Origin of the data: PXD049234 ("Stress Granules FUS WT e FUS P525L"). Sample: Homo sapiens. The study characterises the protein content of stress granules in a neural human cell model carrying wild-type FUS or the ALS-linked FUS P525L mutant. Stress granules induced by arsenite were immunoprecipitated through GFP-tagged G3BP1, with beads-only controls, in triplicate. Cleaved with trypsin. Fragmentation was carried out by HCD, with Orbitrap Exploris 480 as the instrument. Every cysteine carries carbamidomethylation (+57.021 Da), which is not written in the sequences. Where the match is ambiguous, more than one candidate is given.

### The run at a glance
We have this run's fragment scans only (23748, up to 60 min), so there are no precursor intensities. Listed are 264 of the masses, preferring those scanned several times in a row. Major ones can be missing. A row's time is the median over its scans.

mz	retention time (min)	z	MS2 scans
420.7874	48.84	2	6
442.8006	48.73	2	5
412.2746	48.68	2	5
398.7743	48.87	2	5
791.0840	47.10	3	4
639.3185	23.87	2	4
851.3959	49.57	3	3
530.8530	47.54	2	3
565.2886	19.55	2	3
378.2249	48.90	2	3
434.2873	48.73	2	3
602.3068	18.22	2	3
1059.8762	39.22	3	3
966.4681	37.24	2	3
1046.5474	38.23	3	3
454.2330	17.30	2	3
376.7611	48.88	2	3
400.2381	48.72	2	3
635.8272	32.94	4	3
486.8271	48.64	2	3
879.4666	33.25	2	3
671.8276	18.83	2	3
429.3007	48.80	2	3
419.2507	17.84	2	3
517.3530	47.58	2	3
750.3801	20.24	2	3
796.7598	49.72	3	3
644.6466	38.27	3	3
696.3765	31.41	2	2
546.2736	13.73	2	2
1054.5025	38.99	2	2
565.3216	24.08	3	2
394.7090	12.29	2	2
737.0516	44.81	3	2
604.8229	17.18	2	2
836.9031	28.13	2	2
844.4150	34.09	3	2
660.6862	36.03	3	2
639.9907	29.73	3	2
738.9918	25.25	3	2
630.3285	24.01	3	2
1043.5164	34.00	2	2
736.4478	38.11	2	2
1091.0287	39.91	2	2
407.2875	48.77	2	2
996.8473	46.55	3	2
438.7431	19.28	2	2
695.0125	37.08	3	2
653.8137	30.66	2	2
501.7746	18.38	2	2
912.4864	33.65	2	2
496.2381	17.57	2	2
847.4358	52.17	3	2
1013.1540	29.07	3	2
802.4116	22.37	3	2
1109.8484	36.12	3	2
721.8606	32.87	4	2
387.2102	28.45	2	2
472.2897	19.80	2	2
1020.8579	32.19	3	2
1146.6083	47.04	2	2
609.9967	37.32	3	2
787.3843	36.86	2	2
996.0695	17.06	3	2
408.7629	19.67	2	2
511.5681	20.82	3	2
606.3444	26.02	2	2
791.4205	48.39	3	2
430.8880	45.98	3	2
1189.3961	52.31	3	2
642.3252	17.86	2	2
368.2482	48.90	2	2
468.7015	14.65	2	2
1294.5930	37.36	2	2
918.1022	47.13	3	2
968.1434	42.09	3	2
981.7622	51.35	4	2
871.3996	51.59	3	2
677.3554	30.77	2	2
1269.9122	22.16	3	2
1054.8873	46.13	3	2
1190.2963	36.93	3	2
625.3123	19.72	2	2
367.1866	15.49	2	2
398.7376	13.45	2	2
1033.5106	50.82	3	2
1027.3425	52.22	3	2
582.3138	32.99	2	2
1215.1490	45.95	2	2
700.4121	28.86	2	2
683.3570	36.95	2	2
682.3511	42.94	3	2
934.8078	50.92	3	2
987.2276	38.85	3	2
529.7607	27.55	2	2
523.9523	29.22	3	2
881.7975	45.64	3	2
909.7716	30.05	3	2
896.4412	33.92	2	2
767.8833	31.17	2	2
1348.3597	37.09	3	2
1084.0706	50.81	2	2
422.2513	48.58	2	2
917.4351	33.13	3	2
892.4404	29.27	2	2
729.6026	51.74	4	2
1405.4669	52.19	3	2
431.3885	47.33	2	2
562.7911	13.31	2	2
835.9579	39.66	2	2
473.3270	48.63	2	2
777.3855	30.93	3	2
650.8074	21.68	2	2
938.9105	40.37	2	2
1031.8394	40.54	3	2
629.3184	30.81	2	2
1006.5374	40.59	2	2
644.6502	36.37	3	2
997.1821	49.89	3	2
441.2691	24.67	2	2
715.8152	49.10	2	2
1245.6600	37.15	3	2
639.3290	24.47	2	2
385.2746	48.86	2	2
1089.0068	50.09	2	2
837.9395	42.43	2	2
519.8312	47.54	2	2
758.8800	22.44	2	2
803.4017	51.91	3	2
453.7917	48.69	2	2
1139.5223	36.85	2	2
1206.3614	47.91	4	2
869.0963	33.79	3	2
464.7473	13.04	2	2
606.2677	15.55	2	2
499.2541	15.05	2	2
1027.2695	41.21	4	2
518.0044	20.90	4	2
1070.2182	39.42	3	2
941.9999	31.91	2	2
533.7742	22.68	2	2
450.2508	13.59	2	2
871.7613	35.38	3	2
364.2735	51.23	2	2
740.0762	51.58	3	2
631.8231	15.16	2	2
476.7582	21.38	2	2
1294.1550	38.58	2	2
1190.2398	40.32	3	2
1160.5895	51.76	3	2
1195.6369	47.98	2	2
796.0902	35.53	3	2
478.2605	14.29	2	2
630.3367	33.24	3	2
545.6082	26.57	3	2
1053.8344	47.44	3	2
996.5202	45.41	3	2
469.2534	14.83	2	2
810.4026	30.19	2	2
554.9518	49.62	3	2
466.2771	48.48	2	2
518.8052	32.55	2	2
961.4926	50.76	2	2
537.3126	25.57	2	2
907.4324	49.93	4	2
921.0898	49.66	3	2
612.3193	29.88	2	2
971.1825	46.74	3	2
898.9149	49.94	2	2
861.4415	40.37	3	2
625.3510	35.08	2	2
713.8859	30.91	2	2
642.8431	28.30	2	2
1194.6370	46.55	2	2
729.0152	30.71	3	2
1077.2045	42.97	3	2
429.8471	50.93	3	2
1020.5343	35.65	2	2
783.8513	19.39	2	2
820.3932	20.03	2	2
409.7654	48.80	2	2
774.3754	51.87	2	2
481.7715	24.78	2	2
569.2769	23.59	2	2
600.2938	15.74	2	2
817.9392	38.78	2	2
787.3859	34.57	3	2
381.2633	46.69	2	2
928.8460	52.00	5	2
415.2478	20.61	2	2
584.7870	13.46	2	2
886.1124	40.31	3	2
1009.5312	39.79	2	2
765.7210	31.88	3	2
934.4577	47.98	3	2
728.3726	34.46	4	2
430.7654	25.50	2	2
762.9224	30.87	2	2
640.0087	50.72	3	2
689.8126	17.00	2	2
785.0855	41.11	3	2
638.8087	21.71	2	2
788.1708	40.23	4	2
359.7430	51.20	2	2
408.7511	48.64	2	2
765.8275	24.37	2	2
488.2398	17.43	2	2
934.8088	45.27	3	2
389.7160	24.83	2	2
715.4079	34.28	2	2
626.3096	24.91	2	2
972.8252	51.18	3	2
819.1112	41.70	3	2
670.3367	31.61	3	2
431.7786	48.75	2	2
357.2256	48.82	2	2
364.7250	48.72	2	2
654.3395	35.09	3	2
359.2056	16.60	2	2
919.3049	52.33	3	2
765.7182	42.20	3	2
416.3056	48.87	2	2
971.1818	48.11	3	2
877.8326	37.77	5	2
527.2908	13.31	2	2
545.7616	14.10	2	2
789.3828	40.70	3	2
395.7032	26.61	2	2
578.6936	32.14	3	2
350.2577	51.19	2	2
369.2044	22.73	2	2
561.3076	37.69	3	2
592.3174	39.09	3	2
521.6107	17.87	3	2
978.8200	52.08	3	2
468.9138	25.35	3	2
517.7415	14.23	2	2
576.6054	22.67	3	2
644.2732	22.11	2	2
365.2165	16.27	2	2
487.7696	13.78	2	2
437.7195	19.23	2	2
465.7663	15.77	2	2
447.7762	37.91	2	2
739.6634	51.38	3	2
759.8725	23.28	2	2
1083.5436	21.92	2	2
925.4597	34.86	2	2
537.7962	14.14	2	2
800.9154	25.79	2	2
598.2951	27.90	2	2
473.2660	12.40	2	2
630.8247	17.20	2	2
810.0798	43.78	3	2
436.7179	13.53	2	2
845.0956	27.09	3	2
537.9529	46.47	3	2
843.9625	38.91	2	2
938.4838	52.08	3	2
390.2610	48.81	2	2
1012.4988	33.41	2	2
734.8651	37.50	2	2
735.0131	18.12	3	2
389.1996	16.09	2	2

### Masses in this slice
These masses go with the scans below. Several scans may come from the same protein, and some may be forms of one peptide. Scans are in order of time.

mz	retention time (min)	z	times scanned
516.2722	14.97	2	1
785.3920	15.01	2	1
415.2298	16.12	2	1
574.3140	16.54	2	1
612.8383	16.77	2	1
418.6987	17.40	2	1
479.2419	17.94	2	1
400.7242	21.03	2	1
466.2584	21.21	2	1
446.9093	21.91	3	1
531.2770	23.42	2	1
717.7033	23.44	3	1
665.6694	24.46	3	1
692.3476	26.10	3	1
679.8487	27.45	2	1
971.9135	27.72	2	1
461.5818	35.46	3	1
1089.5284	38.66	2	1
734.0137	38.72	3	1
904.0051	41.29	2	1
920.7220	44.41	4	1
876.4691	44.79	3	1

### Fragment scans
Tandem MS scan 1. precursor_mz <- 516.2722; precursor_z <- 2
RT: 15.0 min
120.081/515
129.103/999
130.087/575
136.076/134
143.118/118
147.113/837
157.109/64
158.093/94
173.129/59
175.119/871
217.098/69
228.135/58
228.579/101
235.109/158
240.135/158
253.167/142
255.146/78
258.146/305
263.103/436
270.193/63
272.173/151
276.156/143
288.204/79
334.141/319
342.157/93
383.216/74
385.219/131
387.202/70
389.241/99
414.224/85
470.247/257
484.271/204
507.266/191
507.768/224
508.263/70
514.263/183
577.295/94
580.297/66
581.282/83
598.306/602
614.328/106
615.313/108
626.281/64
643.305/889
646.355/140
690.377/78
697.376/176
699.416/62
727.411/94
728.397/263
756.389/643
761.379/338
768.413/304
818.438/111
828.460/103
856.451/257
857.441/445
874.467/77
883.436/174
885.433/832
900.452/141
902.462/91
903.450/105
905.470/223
Sequences that fit:
#1 RVEEELEK (near certain, 99%)
From: Arginine and glutamate-rich protein 1 (ARGLU1, Q9NWB6)
Ions assigned:
- 129.103: y1-H2O
- 643.305: b5
- 147.113: y1
- 885.433: b7
- 756.389: b6
- 130.087: y1-NH3
- 857.441: a7
- 258.146: y2-H2O
- 728.397: a6
- 507.768: parent-H2O++ M+1
- 507.266: parent-H2O++
- 514.263: b4
- 276.156: y2
- 385.219: b3
- 615.313: a5
- 389.241: y3
- 626.281: b5-NH3

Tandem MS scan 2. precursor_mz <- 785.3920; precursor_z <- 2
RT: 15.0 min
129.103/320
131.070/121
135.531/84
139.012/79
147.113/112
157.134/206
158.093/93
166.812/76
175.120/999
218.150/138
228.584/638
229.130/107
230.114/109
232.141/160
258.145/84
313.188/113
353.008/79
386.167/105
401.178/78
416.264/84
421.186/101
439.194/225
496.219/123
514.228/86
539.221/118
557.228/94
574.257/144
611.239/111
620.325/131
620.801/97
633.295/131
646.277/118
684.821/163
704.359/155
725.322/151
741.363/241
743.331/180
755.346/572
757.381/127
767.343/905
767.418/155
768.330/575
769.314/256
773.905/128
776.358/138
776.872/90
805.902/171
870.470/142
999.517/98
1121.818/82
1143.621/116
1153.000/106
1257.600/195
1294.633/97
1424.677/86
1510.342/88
Sequences that fit:
#1 ALQEEELHSKEEK (near certain, 99%)
From: Centrosomal protein of 128 kDa (CEP128, Q6ZU80)
Ions assigned:
- 129.103: y1-H2O
- 741.363: y12-NH3++
- 157.134: a2
- 1257.600: y10
- 684.821: y11-NH3++
- 870.470: y7
- 620.325: y5
- 757.381: y6
- 313.188: b3
- 147.113: y1
- 999.517: y8
- 1294.633: b11
- 258.145: y2-H2O

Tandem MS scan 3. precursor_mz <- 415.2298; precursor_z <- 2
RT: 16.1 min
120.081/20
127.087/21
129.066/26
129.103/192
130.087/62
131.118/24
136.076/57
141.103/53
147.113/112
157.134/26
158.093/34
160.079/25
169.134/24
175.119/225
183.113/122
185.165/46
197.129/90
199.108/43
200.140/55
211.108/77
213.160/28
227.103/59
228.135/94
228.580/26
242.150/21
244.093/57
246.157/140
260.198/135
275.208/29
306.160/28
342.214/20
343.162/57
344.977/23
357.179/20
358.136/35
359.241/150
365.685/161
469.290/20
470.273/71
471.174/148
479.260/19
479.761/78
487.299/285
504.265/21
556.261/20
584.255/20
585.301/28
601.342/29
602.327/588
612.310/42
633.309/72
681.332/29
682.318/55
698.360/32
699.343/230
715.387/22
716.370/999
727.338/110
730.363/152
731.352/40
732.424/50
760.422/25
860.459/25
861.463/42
Sequences that fit:
#1 INDQLAR (near certain, 99%)
From: m7GpppN-mRNA hydrolase (DCP2, Q8IU60)
Ions assigned:
- 716.370: y6
- 602.327: y5
- 487.299: y4
- 699.343: y6-NH3
- 175.119: y1
- 359.241: y3
- 246.157: y2
- 228.135: b2
- 211.108: b2-NH3
- 470.273: y4-NH3
- 343.162: b3
- 244.093: int. DQ
- 200.140: a2
- 358.136: int. NDQ
- 158.093: y1-NH3
- 698.360: y6-H2O
- 585.301: y5-NH3
- 242.150: int. QL
- 342.214: y3-NH3
- 357.179: int. DQL
- 469.290: y4-H2O

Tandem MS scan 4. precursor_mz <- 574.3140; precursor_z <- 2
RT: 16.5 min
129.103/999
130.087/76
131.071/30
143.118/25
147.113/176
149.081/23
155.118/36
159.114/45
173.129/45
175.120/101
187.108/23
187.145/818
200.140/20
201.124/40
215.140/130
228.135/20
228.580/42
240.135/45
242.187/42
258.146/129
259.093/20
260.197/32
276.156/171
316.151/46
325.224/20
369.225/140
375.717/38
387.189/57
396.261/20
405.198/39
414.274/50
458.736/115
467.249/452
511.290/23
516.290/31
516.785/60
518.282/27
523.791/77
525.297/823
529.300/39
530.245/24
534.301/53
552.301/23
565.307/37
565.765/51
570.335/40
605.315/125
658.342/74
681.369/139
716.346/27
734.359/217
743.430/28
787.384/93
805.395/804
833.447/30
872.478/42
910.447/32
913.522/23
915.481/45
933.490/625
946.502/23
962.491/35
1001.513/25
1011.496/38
Sequences that fit:
#1 TLKAESLEEK (near certain, 99%)
From: Centrosomal protein of 128 kDa (CEP128, Q6ZU80)
Ions assigned:
- 129.103: y1-H2O
- 187.145: a2
- 805.395: y7
- 933.490: y8
- 467.249: y8++
- 734.359: y6
- 147.113: y1
- 276.156: y2
- 215.140: b2
- 258.146: y2-H2O
- 605.315: y5
- 458.736: y8-NH3++
- 787.384: y7-H2O
- 523.791: y9++
- 130.087: y1-NH3
- 387.189: y3-H2O
- 414.274: b4
- 173.129: int. SL-CO
- 915.481: y8-H2O
- 242.187: int. LK
- 872.478: b8
- 201.124: int. SL
- 405.198: y3
- 565.307: parent-H2O++
- 743.430: b7
- 518.282: y4
- 716.346: y6-H2O
- 1001.513: b9
- 325.224: b3-H2O
- 396.261: b4-H2O
- 259.093: int. EE
- 200.140: int. KA

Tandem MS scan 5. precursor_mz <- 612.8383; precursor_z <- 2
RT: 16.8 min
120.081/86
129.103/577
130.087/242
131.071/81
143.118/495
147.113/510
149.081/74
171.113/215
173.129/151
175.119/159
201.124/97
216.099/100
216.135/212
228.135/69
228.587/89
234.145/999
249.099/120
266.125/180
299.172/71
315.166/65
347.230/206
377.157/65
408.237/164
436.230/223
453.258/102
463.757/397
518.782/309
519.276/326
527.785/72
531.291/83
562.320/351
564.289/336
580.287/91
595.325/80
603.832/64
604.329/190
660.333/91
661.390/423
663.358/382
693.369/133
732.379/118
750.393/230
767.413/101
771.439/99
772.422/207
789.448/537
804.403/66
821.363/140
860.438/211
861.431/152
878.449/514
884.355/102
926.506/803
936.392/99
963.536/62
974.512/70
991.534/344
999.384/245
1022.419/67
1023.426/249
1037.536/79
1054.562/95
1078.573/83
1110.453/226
Sequences that fit:
#1 GLQHQVSQISK (near certain, 99%)
From: Centrosomal protein of 128 kDa (CEP128, Q6ZU80)
Ions assigned:
- 234.145: y2
- 926.506: y8
- 129.103: y1-H2O
- 789.448: y7
- 878.449: b8
- 147.113: y1
- 143.118: a2
- 661.390: y6
- 463.757: y8++
- 663.358: b6
- 562.320: y5
- 991.534: b9
- 564.289: b5
- 519.276: y9-NH3++
- 518.782: y9-H2O++
- 130.087: y1-NH3
- 750.393: b7
- 436.230: b4
- 171.113: b2
- 216.135: y2-H2O
- 860.438: b8-H2O
- 772.422: y7-NH3
- 347.230: y3
- 604.329: parent-NH3++
- 266.125: int. QH
- 408.237: a4
- 861.431: b8-NH3
- 173.129: int. IS-CO
- 732.379: b7-H2O
- 216.099: int. SQ
- 771.439: y7-H2O
- 201.124: int. IS
- 1054.562: y9
- 1078.573: b10
- 1037.536: y9-NH3
- 527.785: y9++
- 299.172: b3
- 974.512: b9-NH3
- 228.135: int. QV
- 315.166: int. QVS
- 603.832: parent-H2O++
- 963.536: a9

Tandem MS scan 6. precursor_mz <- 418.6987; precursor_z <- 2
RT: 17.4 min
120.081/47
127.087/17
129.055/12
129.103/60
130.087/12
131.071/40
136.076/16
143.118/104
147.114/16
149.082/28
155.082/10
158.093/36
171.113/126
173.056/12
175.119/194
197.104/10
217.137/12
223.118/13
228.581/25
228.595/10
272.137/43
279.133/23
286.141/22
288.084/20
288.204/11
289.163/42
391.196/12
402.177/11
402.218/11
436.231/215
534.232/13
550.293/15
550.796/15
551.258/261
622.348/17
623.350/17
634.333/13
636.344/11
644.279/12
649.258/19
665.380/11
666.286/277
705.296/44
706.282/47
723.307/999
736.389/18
Sequences that fit:
#1 LGDDFNR (near certain, 99%)
From: Centrosomal protein of 128 kDa (CEP128, Q6ZU80)
Ions assigned:
- 723.307: y6
- 666.286: y5
- 551.258: y4
- 436.231: y3
- 175.119: y1
- 171.113: b2
- 143.118: a2
- 120.081: imm(F)
- 706.282: y6-NH3
- 705.296: y6-H2O
- 272.137: y2-NH3
- 289.163: y2
- 158.093: y1-NH3
- 286.141: b3
- 288.084: int. GDD
- 649.258: y5-NH3
- 534.232: y4-NH3
- 173.056: int. GD

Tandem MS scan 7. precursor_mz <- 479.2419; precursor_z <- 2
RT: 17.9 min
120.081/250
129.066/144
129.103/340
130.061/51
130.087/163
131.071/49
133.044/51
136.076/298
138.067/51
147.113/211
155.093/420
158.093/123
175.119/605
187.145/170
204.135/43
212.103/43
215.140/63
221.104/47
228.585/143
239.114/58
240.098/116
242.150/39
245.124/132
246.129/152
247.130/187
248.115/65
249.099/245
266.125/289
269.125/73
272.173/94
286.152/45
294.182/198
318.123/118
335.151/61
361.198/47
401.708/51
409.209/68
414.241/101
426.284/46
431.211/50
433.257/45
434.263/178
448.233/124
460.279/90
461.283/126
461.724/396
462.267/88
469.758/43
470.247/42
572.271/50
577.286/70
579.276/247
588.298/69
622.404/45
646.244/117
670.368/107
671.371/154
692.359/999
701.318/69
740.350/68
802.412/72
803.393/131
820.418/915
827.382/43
Sequences that fit:
#1 HQLMLCR (near certain, 99%)
From: Centrosomal protein of 128 kDa (CEP128, Q6ZU80)
Ions assigned:
- 692.359: y5
- 820.418: y6
- 175.119: y1
- 266.125: b2
- 579.276: y4
- 249.099: b2-NH3
- 803.393: y6-NH3
- 448.233: y3
- 158.093: y1-NH3
- 318.123: y2-NH3
- 248.115: b2-H2O
- 335.151: y2
- 133.044: imm(C(cam))
- 431.211: y3-NH3
- 361.198: b3-H2O
- 242.150: int. QL

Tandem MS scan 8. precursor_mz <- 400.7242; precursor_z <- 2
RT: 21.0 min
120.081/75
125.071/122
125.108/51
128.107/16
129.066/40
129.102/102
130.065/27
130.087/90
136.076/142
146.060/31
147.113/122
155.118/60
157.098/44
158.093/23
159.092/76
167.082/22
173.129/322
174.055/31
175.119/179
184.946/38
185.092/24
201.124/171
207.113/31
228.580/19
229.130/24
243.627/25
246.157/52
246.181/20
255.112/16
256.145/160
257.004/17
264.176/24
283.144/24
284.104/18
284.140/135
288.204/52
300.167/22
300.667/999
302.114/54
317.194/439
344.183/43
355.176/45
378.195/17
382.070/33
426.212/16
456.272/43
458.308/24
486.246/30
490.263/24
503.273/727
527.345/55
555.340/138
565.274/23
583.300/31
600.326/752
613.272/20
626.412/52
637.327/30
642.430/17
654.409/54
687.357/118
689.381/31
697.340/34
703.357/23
Sequences that fit:
#1 LSPWAAR (near certain, 99%)
From: Centrosomal protein of 128 kDa (CEP128, Q6ZU80)
Ions assigned:
- 300.667: y5++
- 600.326: y5
- 503.273: y4
- 317.194: y3
- 173.129: a2
- 175.119: y1
- 201.124: b2
- 256.145: int. PW-CO
- 284.140: int. PW
- 687.357: y6
- 159.092: imm(W)
- 246.157: y2
- 355.176: int. PWA
- 157.098: int. SP-CO
- 344.183: y6++
- 583.300: y5-NH3
- 486.246: y4-NH3
- 243.627: y4-NH3++
- 185.092: int. SP
- 229.130: y2-NH3
- 158.093: y1-NH3
- 300.167: y3-NH3
- 167.082: int. SP-H2O
- 426.212: int. PWAA

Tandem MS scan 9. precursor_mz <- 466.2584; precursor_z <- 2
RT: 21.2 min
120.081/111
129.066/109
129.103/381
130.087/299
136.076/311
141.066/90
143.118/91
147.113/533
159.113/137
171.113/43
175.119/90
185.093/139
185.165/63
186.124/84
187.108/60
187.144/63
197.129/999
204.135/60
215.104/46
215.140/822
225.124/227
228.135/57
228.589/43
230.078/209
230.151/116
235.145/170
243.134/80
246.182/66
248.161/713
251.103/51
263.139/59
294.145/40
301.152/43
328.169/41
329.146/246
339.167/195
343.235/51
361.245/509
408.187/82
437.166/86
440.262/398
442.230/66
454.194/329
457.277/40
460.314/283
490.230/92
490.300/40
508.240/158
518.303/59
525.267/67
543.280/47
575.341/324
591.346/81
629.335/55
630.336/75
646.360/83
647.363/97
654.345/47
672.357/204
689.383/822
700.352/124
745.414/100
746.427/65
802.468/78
Sequences that fit:
#1 ELNDVLTK (near certain, 99%)
From: Centrosomal protein of 128 kDa (CEP128, Q6ZU80)
Ions assigned:
- 215.140: a2
- 689.383: y6
- 248.161: y2
- 147.113: y1
- 361.245: y3
- 129.103: y1-H2O
- 454.194: b4-H2O
- 575.341: y5
- 130.087: y1-NH3
- 460.314: y4
- 329.146: int. NDV
- 225.124: b2-H2O
- 230.078: int. ND
- 672.357: y6-NH3
- 339.167: b3-H2O
- 230.151: y2-H2O
- 243.134: b2
- 802.468: y7
- 442.230: int. LNDV
- 187.108: int. DV-CO
- 228.135: int. LN
- 343.235: y3-H2O
- 215.104: int. DV

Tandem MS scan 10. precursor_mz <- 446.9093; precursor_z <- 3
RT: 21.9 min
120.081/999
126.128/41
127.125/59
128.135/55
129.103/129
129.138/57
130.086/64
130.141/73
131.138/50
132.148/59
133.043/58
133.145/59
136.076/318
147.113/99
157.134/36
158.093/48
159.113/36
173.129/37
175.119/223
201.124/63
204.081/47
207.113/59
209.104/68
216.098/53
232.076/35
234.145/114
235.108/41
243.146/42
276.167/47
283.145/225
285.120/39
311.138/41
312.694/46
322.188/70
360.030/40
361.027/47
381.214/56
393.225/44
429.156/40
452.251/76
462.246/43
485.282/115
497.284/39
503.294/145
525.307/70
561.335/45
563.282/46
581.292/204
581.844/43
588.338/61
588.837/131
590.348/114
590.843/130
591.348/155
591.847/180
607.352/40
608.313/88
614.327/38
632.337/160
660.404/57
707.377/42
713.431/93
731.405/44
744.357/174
Sequences that fit:
#1 AHLASQVENLTR (near certain, 99%)
From: Centrosomal protein of 128 kDa (CEP128, Q6ZU80)
Ions assigned:
- 175.119: y1
- 632.337: y5
- 503.294: y4
- 485.282: y4-H2O
- 608.313: b6
- 322.188: b3
- 209.104: b2
- 158.093: y1-NH3
- 276.167: y2
- 393.225: b4
- 731.405: y6
- 462.246: b5-H2O
- 707.377: b7
- 243.146: y4-H2O++
- 614.327: y5-H2O
Probable second peptide in the scan: FYEAFSK, charge 2, m/z 446.22; its peaks: y1 147.113, y2 234.145, b2 311.138, y3 381.214, y4 452.251, y5 581.292, y6 744.357

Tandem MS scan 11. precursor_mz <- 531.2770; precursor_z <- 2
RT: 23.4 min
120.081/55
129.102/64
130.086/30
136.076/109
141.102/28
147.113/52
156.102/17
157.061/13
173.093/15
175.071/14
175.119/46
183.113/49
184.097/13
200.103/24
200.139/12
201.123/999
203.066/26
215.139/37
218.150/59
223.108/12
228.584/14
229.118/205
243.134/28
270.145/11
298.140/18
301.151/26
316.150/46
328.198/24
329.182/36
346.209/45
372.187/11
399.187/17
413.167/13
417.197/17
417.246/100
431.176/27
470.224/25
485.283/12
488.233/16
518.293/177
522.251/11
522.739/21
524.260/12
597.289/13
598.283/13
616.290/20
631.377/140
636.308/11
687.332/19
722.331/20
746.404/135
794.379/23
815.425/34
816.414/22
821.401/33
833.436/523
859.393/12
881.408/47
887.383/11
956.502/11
Sequences that fit:
#1 DLSDLTAQAK (near certain, 99%)
From: Centrosomal protein of 128 kDa (CEP128, Q6ZU80)
Ions assigned:
- 201.123: a2
- 833.436: y8
- 229.118: b2
- 518.293: y5
- 631.377: y6
- 746.404: y7
- 417.246: y4
- 129.102: y1-H2O
- 218.150: y2
- 147.113: y1
- 316.150: b3
- 346.209: y3
- 215.139: int. LT
- 329.182: y3-NH3
- 815.425: y8-H2O
- 130.086: y1-NH3
- 431.176: b4
- 301.151: int. TAQ
- 203.066: int. SD
- 328.198: y3-H2O
- 200.103: int. AQ
- 816.414: y8-NH3
- 298.140: b3-H2O
- 417.197: int. SDLT
- 173.093: int. TA
- 175.071: int. SD-CO
- 413.167: b4-H2O
- 200.139: y2-H2O
- 372.187: int. TAQA

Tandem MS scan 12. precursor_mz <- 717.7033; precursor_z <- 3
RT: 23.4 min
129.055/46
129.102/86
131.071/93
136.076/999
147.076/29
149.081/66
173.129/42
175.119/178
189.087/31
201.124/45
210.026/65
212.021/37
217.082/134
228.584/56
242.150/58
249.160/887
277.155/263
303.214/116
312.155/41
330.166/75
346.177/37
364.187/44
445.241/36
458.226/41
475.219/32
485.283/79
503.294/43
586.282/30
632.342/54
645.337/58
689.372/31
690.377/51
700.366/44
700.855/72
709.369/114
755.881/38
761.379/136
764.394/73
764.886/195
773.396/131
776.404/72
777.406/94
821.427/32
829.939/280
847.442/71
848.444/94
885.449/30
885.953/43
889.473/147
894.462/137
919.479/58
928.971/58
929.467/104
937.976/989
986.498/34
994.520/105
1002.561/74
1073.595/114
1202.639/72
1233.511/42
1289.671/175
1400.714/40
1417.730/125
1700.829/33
Sequences that fit:
#1 YLSELQQSEALKEEAEKR (near certain, 99%)
From: Centrosomal protein of 128 kDa (CEP128, Q6ZU80)
Ions assigned:
- 136.076: imm(Y)
- 937.976: y16++
- 249.160: a2
- 829.939: y14++
- 277.155: b2
- 764.886: y13-NH3++
- 175.119: y1
- 1289.671: y11
- 889.473: y7
- 894.462: y15++
- 761.379: y6
- 217.082: int. SE
- 773.396: y13++
- 1417.730: y12
- 303.214: y2
- 709.369: y12++
- 1073.595: y9
- 994.520: y17++
- 929.467: y16-NH3++
- 485.283: y4-H2O
- 330.166: int. LSE
- 1002.561: y8
- 764.394: y13-H2O++
- 1202.639: y10
- 700.855: y12-NH3++
- 928.971: y16-H2O++
- 645.337: y11++
- 242.150: int. LQ
- 632.342: y5
- 201.124: int. LS
- 700.366: y12-H2O++
- 364.187: b3
- 885.953: y15-NH3++
- 503.294: y4
- 173.129: int. LS-CO
- 312.155: int. LSE-H2O
- 458.226: int. SELQ
- 1400.714: y12-NH3
- 346.177: b3-H2O
- 445.241: y7++
- 475.219: b4-H2O
- 821.427: y14-NH3++
- 189.087: int. SE-CO
- 885.449: y15-H2O++

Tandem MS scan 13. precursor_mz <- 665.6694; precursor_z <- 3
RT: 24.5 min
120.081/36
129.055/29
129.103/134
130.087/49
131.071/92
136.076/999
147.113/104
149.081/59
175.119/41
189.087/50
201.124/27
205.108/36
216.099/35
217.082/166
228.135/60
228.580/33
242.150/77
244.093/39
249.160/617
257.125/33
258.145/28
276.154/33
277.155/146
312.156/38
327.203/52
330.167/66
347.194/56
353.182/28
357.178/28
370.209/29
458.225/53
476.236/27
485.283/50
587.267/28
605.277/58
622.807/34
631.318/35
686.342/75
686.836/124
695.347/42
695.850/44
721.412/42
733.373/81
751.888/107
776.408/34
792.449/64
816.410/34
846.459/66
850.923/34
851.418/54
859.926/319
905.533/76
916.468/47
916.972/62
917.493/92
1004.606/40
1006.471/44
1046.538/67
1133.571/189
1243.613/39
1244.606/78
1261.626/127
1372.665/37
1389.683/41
Compared with scan 12, this peptide measures about 156.10 Da lighter. Recurring here: that scan's b2. Moved by the same mass: that scan's y2 to 147.113 (y1 here), y4 to 347.194 (y3 here), y5 to 476.236 (y4 here), y6 to 605.277 (y5 here), y7 to 733.373 (y6 here).
Sequences that fit:
#1 YLSELQQSEALKEEAEK (near certain, 99%)
From: Centrosomal protein of 128 kDa (CEP128, Q6ZU80)
Ions assigned:
- 136.076: imm(Y)
- 249.160: a2
- 859.926: y15++
- 1133.571: y10
- 217.082: int. SE
- 277.155: b2
- 129.103: y1-H2O
- 1261.626: y11
- 686.836: y12-NH3++
- 751.888: y13++
- 147.113: y1
- 917.493: y8
- 733.373: y6
- 1244.606: b11-H2O
- 242.150: int. LQ
- 686.342: y12-H2O++
- 1046.538: y9
- 330.167: y3-NH3
- 846.459: y7
- 916.972: y16++ M+1
- 605.277: y5
- 347.194: y3
- 851.418: b15-H2O++
- 458.225: y4-H2O
- 189.087: int. SE-CO
- 130.087: y1-NH3
- 916.468: y16++
- 695.850: y12++ M+1
- 695.347: y12++
- 1389.683: y12
- 1243.613: y11-H2O
- 1372.665: y12-NH3
- 631.318: y11++
- 216.099: int. QS
- 622.807: y11-NH3++
- 816.410: y14++
- 850.923: y15-H2O++
- 257.125: int. QQ
- 276.154: y2
- 370.209: int. LQQ
- 258.145: y2-H2O
- 587.267: y5-H2O
- 201.124: int. LS
- 476.236: y4

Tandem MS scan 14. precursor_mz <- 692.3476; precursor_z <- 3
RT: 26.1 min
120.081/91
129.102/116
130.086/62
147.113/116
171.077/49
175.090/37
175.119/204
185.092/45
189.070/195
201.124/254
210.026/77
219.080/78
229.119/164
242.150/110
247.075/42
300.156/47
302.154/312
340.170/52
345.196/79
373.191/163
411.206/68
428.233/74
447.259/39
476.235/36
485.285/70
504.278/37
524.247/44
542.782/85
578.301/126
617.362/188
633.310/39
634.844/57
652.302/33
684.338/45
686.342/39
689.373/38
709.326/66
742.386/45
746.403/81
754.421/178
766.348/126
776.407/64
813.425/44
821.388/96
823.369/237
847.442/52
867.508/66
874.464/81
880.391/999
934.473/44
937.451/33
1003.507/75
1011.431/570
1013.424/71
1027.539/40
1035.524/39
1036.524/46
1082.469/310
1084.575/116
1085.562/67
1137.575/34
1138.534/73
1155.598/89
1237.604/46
Sequences that fit:
#1 QTETEKNQLEQELELSR (very likely, 90%)
From: Centrosomal protein of 128 kDa (CEP128, Q6ZU80)
Ions assigned:
- 175.119: y1
- 617.362: y5
- 874.464: y7
- 746.403: y6
- 1003.507: y8
- 686.342: parent-H2O+++
- 504.278: y4

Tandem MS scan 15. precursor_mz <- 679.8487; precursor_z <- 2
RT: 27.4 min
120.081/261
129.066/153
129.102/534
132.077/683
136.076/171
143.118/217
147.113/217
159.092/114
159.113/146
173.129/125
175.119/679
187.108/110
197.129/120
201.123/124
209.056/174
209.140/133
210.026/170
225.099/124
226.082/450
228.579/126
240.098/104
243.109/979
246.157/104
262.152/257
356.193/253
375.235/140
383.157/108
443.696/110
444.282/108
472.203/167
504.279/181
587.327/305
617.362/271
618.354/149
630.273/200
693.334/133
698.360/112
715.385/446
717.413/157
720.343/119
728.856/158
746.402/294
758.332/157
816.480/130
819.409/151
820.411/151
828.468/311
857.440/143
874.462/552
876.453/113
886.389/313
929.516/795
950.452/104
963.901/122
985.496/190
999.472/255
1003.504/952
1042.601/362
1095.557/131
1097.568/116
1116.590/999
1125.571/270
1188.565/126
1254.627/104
Relative to scan 14, the neutral mass is about 716.34 Da lighter. Shared peaks include scan 14's y1, y4, y5, y6, y7 and y8.
Sequences that fit:
#1 NQLEQELELSR (near certain, 99%)
From: Centrosomal protein of 128 kDa (CEP128, Q6ZU80)
Ions assigned:
- 1116.590: y9
- 243.109: b2
- 1003.504: y8
- 175.119: y1
- 874.462: y7
- 226.082: b2-NH3
- 746.402: y6
- 617.362: y5
- 262.152: y2
- 356.193: b3
- 985.496: y8-H2O
- 504.279: y4
- 857.440: y7-NH3
- 375.235: y3
- 173.129: int. LS-CO
- 201.123: int. LS
- 225.099: b2-H2O

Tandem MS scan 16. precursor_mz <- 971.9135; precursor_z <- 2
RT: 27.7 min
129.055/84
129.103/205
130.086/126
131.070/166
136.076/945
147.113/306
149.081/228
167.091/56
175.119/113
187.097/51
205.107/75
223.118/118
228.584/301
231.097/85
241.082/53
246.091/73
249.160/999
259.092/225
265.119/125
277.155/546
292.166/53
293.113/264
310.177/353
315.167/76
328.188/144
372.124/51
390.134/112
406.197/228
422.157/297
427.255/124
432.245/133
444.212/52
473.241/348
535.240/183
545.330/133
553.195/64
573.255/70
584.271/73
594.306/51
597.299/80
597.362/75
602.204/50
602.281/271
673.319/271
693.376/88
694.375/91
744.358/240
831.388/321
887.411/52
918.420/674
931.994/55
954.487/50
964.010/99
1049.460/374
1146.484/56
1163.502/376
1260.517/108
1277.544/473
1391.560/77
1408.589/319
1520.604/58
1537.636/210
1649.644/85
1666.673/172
Sequences that fit:
#1 IYEEMNNMSSAAEYYK (near certain, 99%)
From: Tetratricopeptide repeat protein 8 (TTC8, Q8TAM2)
Ions assigned:
- 249.160: a2
- 136.076: imm(Y)
- 918.420: y8
- 277.155: b2
- 1277.544: y11
- 1163.502: y10
- 1049.460: y9
- 310.177: y2
- 473.241: y3
- 831.388: y7
- 1408.589: y12
- 147.113: y1
- 422.157: int. YEE
- 673.319: y5
- 602.281: y4
- 293.113: int. YE
- 744.358: y6
- 406.197: b3
- 259.092: int. EE
- 1537.636: y13
- 129.103: y1-H2O
- 535.240: b4
- 1666.673: y14
- 130.086: y1-NH3
- 265.119: int. YE-CO
- 390.134: int. EEM
- 1260.517: y11-NH3
- 231.097: int. EE-CO
- 1649.644: y14-NH3
- 1391.560: y12-NH3
- 584.271: y4-H2O
- 246.091: int. MN
- 573.255: y10-H2O++
- 553.195: int. YEEM
- 1520.604: y13-NH3
- 1146.484: y10-NH3
- 292.166: y2-H2O
- 241.082: int. EE-H2O
- 372.124: int. EEM-H2O

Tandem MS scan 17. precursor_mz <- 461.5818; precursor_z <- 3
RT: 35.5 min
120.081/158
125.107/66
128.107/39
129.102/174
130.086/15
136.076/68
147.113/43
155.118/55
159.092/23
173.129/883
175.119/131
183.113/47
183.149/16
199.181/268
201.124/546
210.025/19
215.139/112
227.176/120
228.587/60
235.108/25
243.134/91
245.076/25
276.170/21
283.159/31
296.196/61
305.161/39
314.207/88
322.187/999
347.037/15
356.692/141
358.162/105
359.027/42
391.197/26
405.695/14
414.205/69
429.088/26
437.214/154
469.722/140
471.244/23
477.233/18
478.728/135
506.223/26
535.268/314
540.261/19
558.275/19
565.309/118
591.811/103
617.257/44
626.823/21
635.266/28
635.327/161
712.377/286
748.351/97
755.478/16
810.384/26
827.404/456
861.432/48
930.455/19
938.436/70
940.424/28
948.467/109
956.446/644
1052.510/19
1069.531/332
Sequences that fit:
#1 LSLLEDFKDFR (near certain, 99%)
From: Centrosomal protein of 128 kDa (CEP128, Q6ZU80)
Ions assigned:
- 322.187: y2
- 173.129: a2
- 956.446: y7
- 201.124: b2
- 827.404: y6
- 1069.531: y8
- 535.268: y8++
- 712.377: y5
- 199.181: int. LL-CO
- 635.327: y10++
- 120.081: imm(F)
- 437.214: y3
- 356.692: y5++
- 469.722: y7-H2O++
- 478.728: y7++
- 175.119: y1
- 227.176: int. LL
- 565.309: y4
- 215.139: int. LE-CO
- 358.162: int. LED
- 591.811: y9++
- 243.134: int. LE
- 314.207: b3
- 938.436: y7-H2O
- 414.205: y6++
- 296.196: b3-H2O
- 183.113: b2-H2O
- 305.161: y2-NH3
- 283.159: y4++
- 391.197: int. DFK
- 506.223: int. DFKD
- 810.384: y6-NH3
- 245.076: int. ED
- 471.244: int. LLED
- 276.170: int. FK
- 1052.510: y8-NH3
- 405.695: y6-NH3++

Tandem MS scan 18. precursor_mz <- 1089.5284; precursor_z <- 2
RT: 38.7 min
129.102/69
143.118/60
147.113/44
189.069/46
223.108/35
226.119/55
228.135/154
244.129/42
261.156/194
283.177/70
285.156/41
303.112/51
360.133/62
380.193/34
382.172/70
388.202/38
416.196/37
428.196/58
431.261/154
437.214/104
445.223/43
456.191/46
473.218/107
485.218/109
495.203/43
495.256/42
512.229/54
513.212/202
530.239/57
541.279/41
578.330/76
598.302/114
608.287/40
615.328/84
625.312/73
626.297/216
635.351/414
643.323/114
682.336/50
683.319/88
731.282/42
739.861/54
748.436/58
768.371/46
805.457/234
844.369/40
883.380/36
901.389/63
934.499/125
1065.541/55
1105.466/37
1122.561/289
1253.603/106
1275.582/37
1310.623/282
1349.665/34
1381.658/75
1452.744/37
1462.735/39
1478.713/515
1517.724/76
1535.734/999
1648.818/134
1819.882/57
Sequences that fit:
#1 GIGMGNIGPAGMGMEGIGFGINK (near certain, 99%)
From: Heterogeneous nuclear ribonucleoprotein M (HNRNPM, P52272)
Ions assigned:
- 1535.734: y16
- 1478.713: y15
- 635.351: y6
- 1122.561: y11
- 1310.623: y13
- 805.457: y8
- 626.297: b7-NH3
- 513.212: b6-NH3
- 261.156: y2
- 228.135: b3
- 431.261: y4
- 1648.818: y17
- 934.499: y9
- 643.323: b7
- 1253.603: y12
- 683.319: b8-NH3
- 615.328: a7
- 578.330: y5
- 1517.724: y16-H2O
- 1381.658: y14
- 625.312: b7-H2O
- 129.102: y1-H2O
- 360.133: int. GMGN
- 143.118: a2
- 748.436: y7
- 1819.882: y19
- 530.239: b6
- 1065.541: y10
- 226.119: int. GPA
- 512.229: b6-H2O
- 739.861: y15++
- 303.112: int. MGN
- 682.336: b8-H2O
- 768.371: y16++
- 189.069: int. GM
- 147.113: y1
- 244.129: y2-NH3
- 285.156: int. GNI
- 388.202: a5
- 416.196: b5

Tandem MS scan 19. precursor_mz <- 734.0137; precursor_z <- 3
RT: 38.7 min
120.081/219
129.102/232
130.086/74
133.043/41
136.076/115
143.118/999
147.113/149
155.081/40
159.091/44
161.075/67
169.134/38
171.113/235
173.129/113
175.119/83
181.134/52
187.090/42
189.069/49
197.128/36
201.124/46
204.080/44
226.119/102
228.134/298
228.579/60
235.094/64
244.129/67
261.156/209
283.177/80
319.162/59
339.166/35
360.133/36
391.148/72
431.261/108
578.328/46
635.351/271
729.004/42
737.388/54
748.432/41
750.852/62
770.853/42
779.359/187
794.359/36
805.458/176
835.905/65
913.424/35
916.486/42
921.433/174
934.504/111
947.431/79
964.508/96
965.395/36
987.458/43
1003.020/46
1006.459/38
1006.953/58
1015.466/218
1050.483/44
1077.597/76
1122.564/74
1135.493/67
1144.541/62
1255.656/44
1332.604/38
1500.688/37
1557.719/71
Sequences that fit: no peptide assigned

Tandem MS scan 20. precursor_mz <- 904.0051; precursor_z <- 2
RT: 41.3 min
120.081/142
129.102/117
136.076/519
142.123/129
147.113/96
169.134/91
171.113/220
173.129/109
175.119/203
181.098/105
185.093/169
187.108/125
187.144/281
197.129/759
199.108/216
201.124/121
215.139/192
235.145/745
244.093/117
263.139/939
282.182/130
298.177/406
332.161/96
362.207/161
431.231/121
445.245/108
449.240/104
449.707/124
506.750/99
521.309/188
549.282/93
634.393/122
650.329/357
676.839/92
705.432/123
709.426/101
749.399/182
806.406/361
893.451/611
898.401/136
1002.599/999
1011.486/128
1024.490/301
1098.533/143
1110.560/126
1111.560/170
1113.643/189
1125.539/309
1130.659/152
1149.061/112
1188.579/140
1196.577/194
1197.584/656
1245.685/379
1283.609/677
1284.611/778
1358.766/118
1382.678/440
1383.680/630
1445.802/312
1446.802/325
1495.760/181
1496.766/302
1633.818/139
Sequences that fit:
#1 VYVSLDQPVTALNLFK (near certain, 99%)
From: Tetratricopeptide repeat protein 8 (TTC8, Q8TAM2)
Ions assigned:
- 1002.599: y9
- 263.139: b2
- 235.145: a2
- 136.076: imm(Y)
- 298.177: int. PVT
- 1245.685: y11
- 1446.802: y13 M+1
- 1445.802: y13
- 521.309: y4
- 362.207: b3
- 1130.659: y10
- 120.081: imm(F)
- 705.432: y6
- 634.393: y5
- 431.231: b4-H2O
- 1358.766: y12
- 129.102: y1-H2O
- 449.240: b4
- 147.113: y1
Probable second peptide in the scan: LTTPTYGDLNHLVSATMSGVTTCLR, charge 3, m/z 903.45; its peaks: y1 175.119, b2 215.139, y4 549.282, y5 650.329, y6 749.399, y8 893.451, y9 1024.490, y10 1125.539, y11 1196.577, y12 1283.609, y13 1382.678, y14 1495.760

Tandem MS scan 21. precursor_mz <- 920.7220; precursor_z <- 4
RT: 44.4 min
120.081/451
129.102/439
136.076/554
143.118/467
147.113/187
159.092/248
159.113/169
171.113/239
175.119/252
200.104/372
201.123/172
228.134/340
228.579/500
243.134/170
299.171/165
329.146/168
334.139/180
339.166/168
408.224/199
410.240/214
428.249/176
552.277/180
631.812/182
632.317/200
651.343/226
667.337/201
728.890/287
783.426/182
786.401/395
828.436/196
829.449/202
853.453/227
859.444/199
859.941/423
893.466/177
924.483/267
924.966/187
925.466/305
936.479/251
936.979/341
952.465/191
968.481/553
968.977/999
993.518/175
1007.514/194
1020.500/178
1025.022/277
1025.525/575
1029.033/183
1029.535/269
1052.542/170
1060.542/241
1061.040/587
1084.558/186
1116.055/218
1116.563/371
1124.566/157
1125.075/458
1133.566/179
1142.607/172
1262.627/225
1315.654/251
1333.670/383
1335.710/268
Sequences that fit:
#1 GIGTVTFEQSIEAVQAISMFNGQLLFDRPM(ox)HVK (very likely, 95%)
From: Heterogeneous nuclear ribonucleoprotein M (HNRNPM, P52272)
Ions assigned:
- 968.977: y16++ M+1
- 1061.040: y18++ M+1
- 1025.525: y17++ M+1
- 968.481: y16++
- 143.118: a2
- 120.081: imm(F)
- 129.102: y1-H2O
- 1333.670: b13
- 1116.563: b11-NH3
- 936.979: y16-CH4SO++ M+1
- 228.134: b3
- 925.466: y15++ M+1
- 728.890: y12++
- 1025.022: y17++
- 1315.654: b13-H2O
- 936.479: y16-CH4SO++
- 1060.542: y18++
- 171.113: b2
- 1262.627: b12
- 1116.055: y19-NH3++
- 410.240: b5-H2O
- 859.444: y14++
- 924.966: y15++
- 147.113: y1
- 783.426: y6
- 1020.500: b10
- 428.249: b5
- 299.171: int. AVQ
- 1124.566: y19++

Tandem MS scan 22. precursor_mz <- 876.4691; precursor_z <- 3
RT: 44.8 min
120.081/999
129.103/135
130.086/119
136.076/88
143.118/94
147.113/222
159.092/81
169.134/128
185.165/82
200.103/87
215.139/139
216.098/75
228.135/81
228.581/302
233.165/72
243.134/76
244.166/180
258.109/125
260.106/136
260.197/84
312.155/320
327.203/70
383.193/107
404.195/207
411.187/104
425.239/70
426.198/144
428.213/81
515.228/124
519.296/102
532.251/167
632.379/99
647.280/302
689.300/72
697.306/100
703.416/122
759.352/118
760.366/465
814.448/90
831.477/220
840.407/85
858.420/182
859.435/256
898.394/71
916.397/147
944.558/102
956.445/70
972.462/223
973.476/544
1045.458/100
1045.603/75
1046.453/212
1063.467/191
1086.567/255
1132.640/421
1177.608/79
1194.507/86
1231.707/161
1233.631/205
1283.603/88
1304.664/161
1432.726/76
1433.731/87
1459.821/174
Sequences that fit:
#1 EISQETAVNPVDIVSTLQALQMLK (near certain, 99%)
From: Histone acetyltransferase KAT7 (KAT7, O95251)
Ions assigned:
- 1132.640: y10
- 312.155: b3-H2O
- 972.462: b9
- 147.113: y1
- 831.477: y7
- 858.420: b8
- 1459.821: y13
- 1231.707: y11
- 426.198: int. NPVD
- 215.139: a2
- 129.103: y1-H2O
- 703.416: y6
- 130.086: y1-NH3
- 759.352: b7
- 944.558: y8
- 519.296: y4
- 632.379: y5
- 814.448: y7-NH3
- 1283.603: b12
- 840.407: b8-H2O
- 260.197: y2
- 243.134: b2
- 1045.603: y9
- 425.239: int. PVDI

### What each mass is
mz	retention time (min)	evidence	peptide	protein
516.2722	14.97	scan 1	RVEEELEK	ARGLU1
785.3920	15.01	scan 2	ALQEEELHSKEEK	CEP128
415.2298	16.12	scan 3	INDQLAR	DCP2
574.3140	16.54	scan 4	TLKAESLEEK	CEP128
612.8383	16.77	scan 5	GLQHQVSQISK	CEP128
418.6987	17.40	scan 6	LGDDFNR	CEP128
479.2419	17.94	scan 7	HQLMLCR	CEP128
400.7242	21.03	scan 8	LSPWAAR	CEP128
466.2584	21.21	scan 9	ELNDVLTK	CEP128
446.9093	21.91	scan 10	AHLASQVENLTR	CEP128
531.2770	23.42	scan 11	DLSDLTAQAK	CEP128
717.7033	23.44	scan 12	YLSELQQSEALKEEAEKR	CEP128
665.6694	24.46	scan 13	YLSELQQSEALKEEAEK	CEP128
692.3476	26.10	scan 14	QTETEKNQLEQELELSR	CEP128
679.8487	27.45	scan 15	NQLEQELELSR	CEP128
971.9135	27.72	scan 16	IYEEMNNMSSAAEYYK	TTC8
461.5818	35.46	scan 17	LSLLEDFKDFR	CEP128
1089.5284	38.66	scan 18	GIGMGNIGPAGMGMEGIGFGINK	HNRNPM
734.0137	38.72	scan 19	no label	-
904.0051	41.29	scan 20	VYVSLDQPVTALNLFK	TTC8
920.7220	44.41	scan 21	GIGTVTFEQSIEAVQAISMFNGQLLFDRPM(ox)HVK	HNRNPM
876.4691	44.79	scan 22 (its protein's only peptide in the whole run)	EISQETAVNPVDIVSTLQALQMLK	KAT7 (rests on one peptide)

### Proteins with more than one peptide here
- Scans 2, 4, 5, 6, 7, 8, 9, 10, 11, 12, 13, 14, 15 and 17: 14 peptides of Centrosomal protein of 128 kDa (CEP128, Q6ZU80). These scans cover residues 17-23, 178-184, 276-292, 325-335, 396-407, 461-478, 545-552, 554-566, 664-673, 735-744, 893-899 and 976-986 of its 1094 residues.
- Scans 16 and 20: 2 peptides of Tetratricopeptide repeat protein 8 (TTC8, Q8TAM2). These scans cover residues 293-308 and 327-342 of its 541 residues.
- Scans 18 and 21: 2 peptides of Heterogeneous nuclear ribonucleoprotein M (HNRNPM, P52272). These scans cover residues 245-277 and 323-345 of its 730 residues.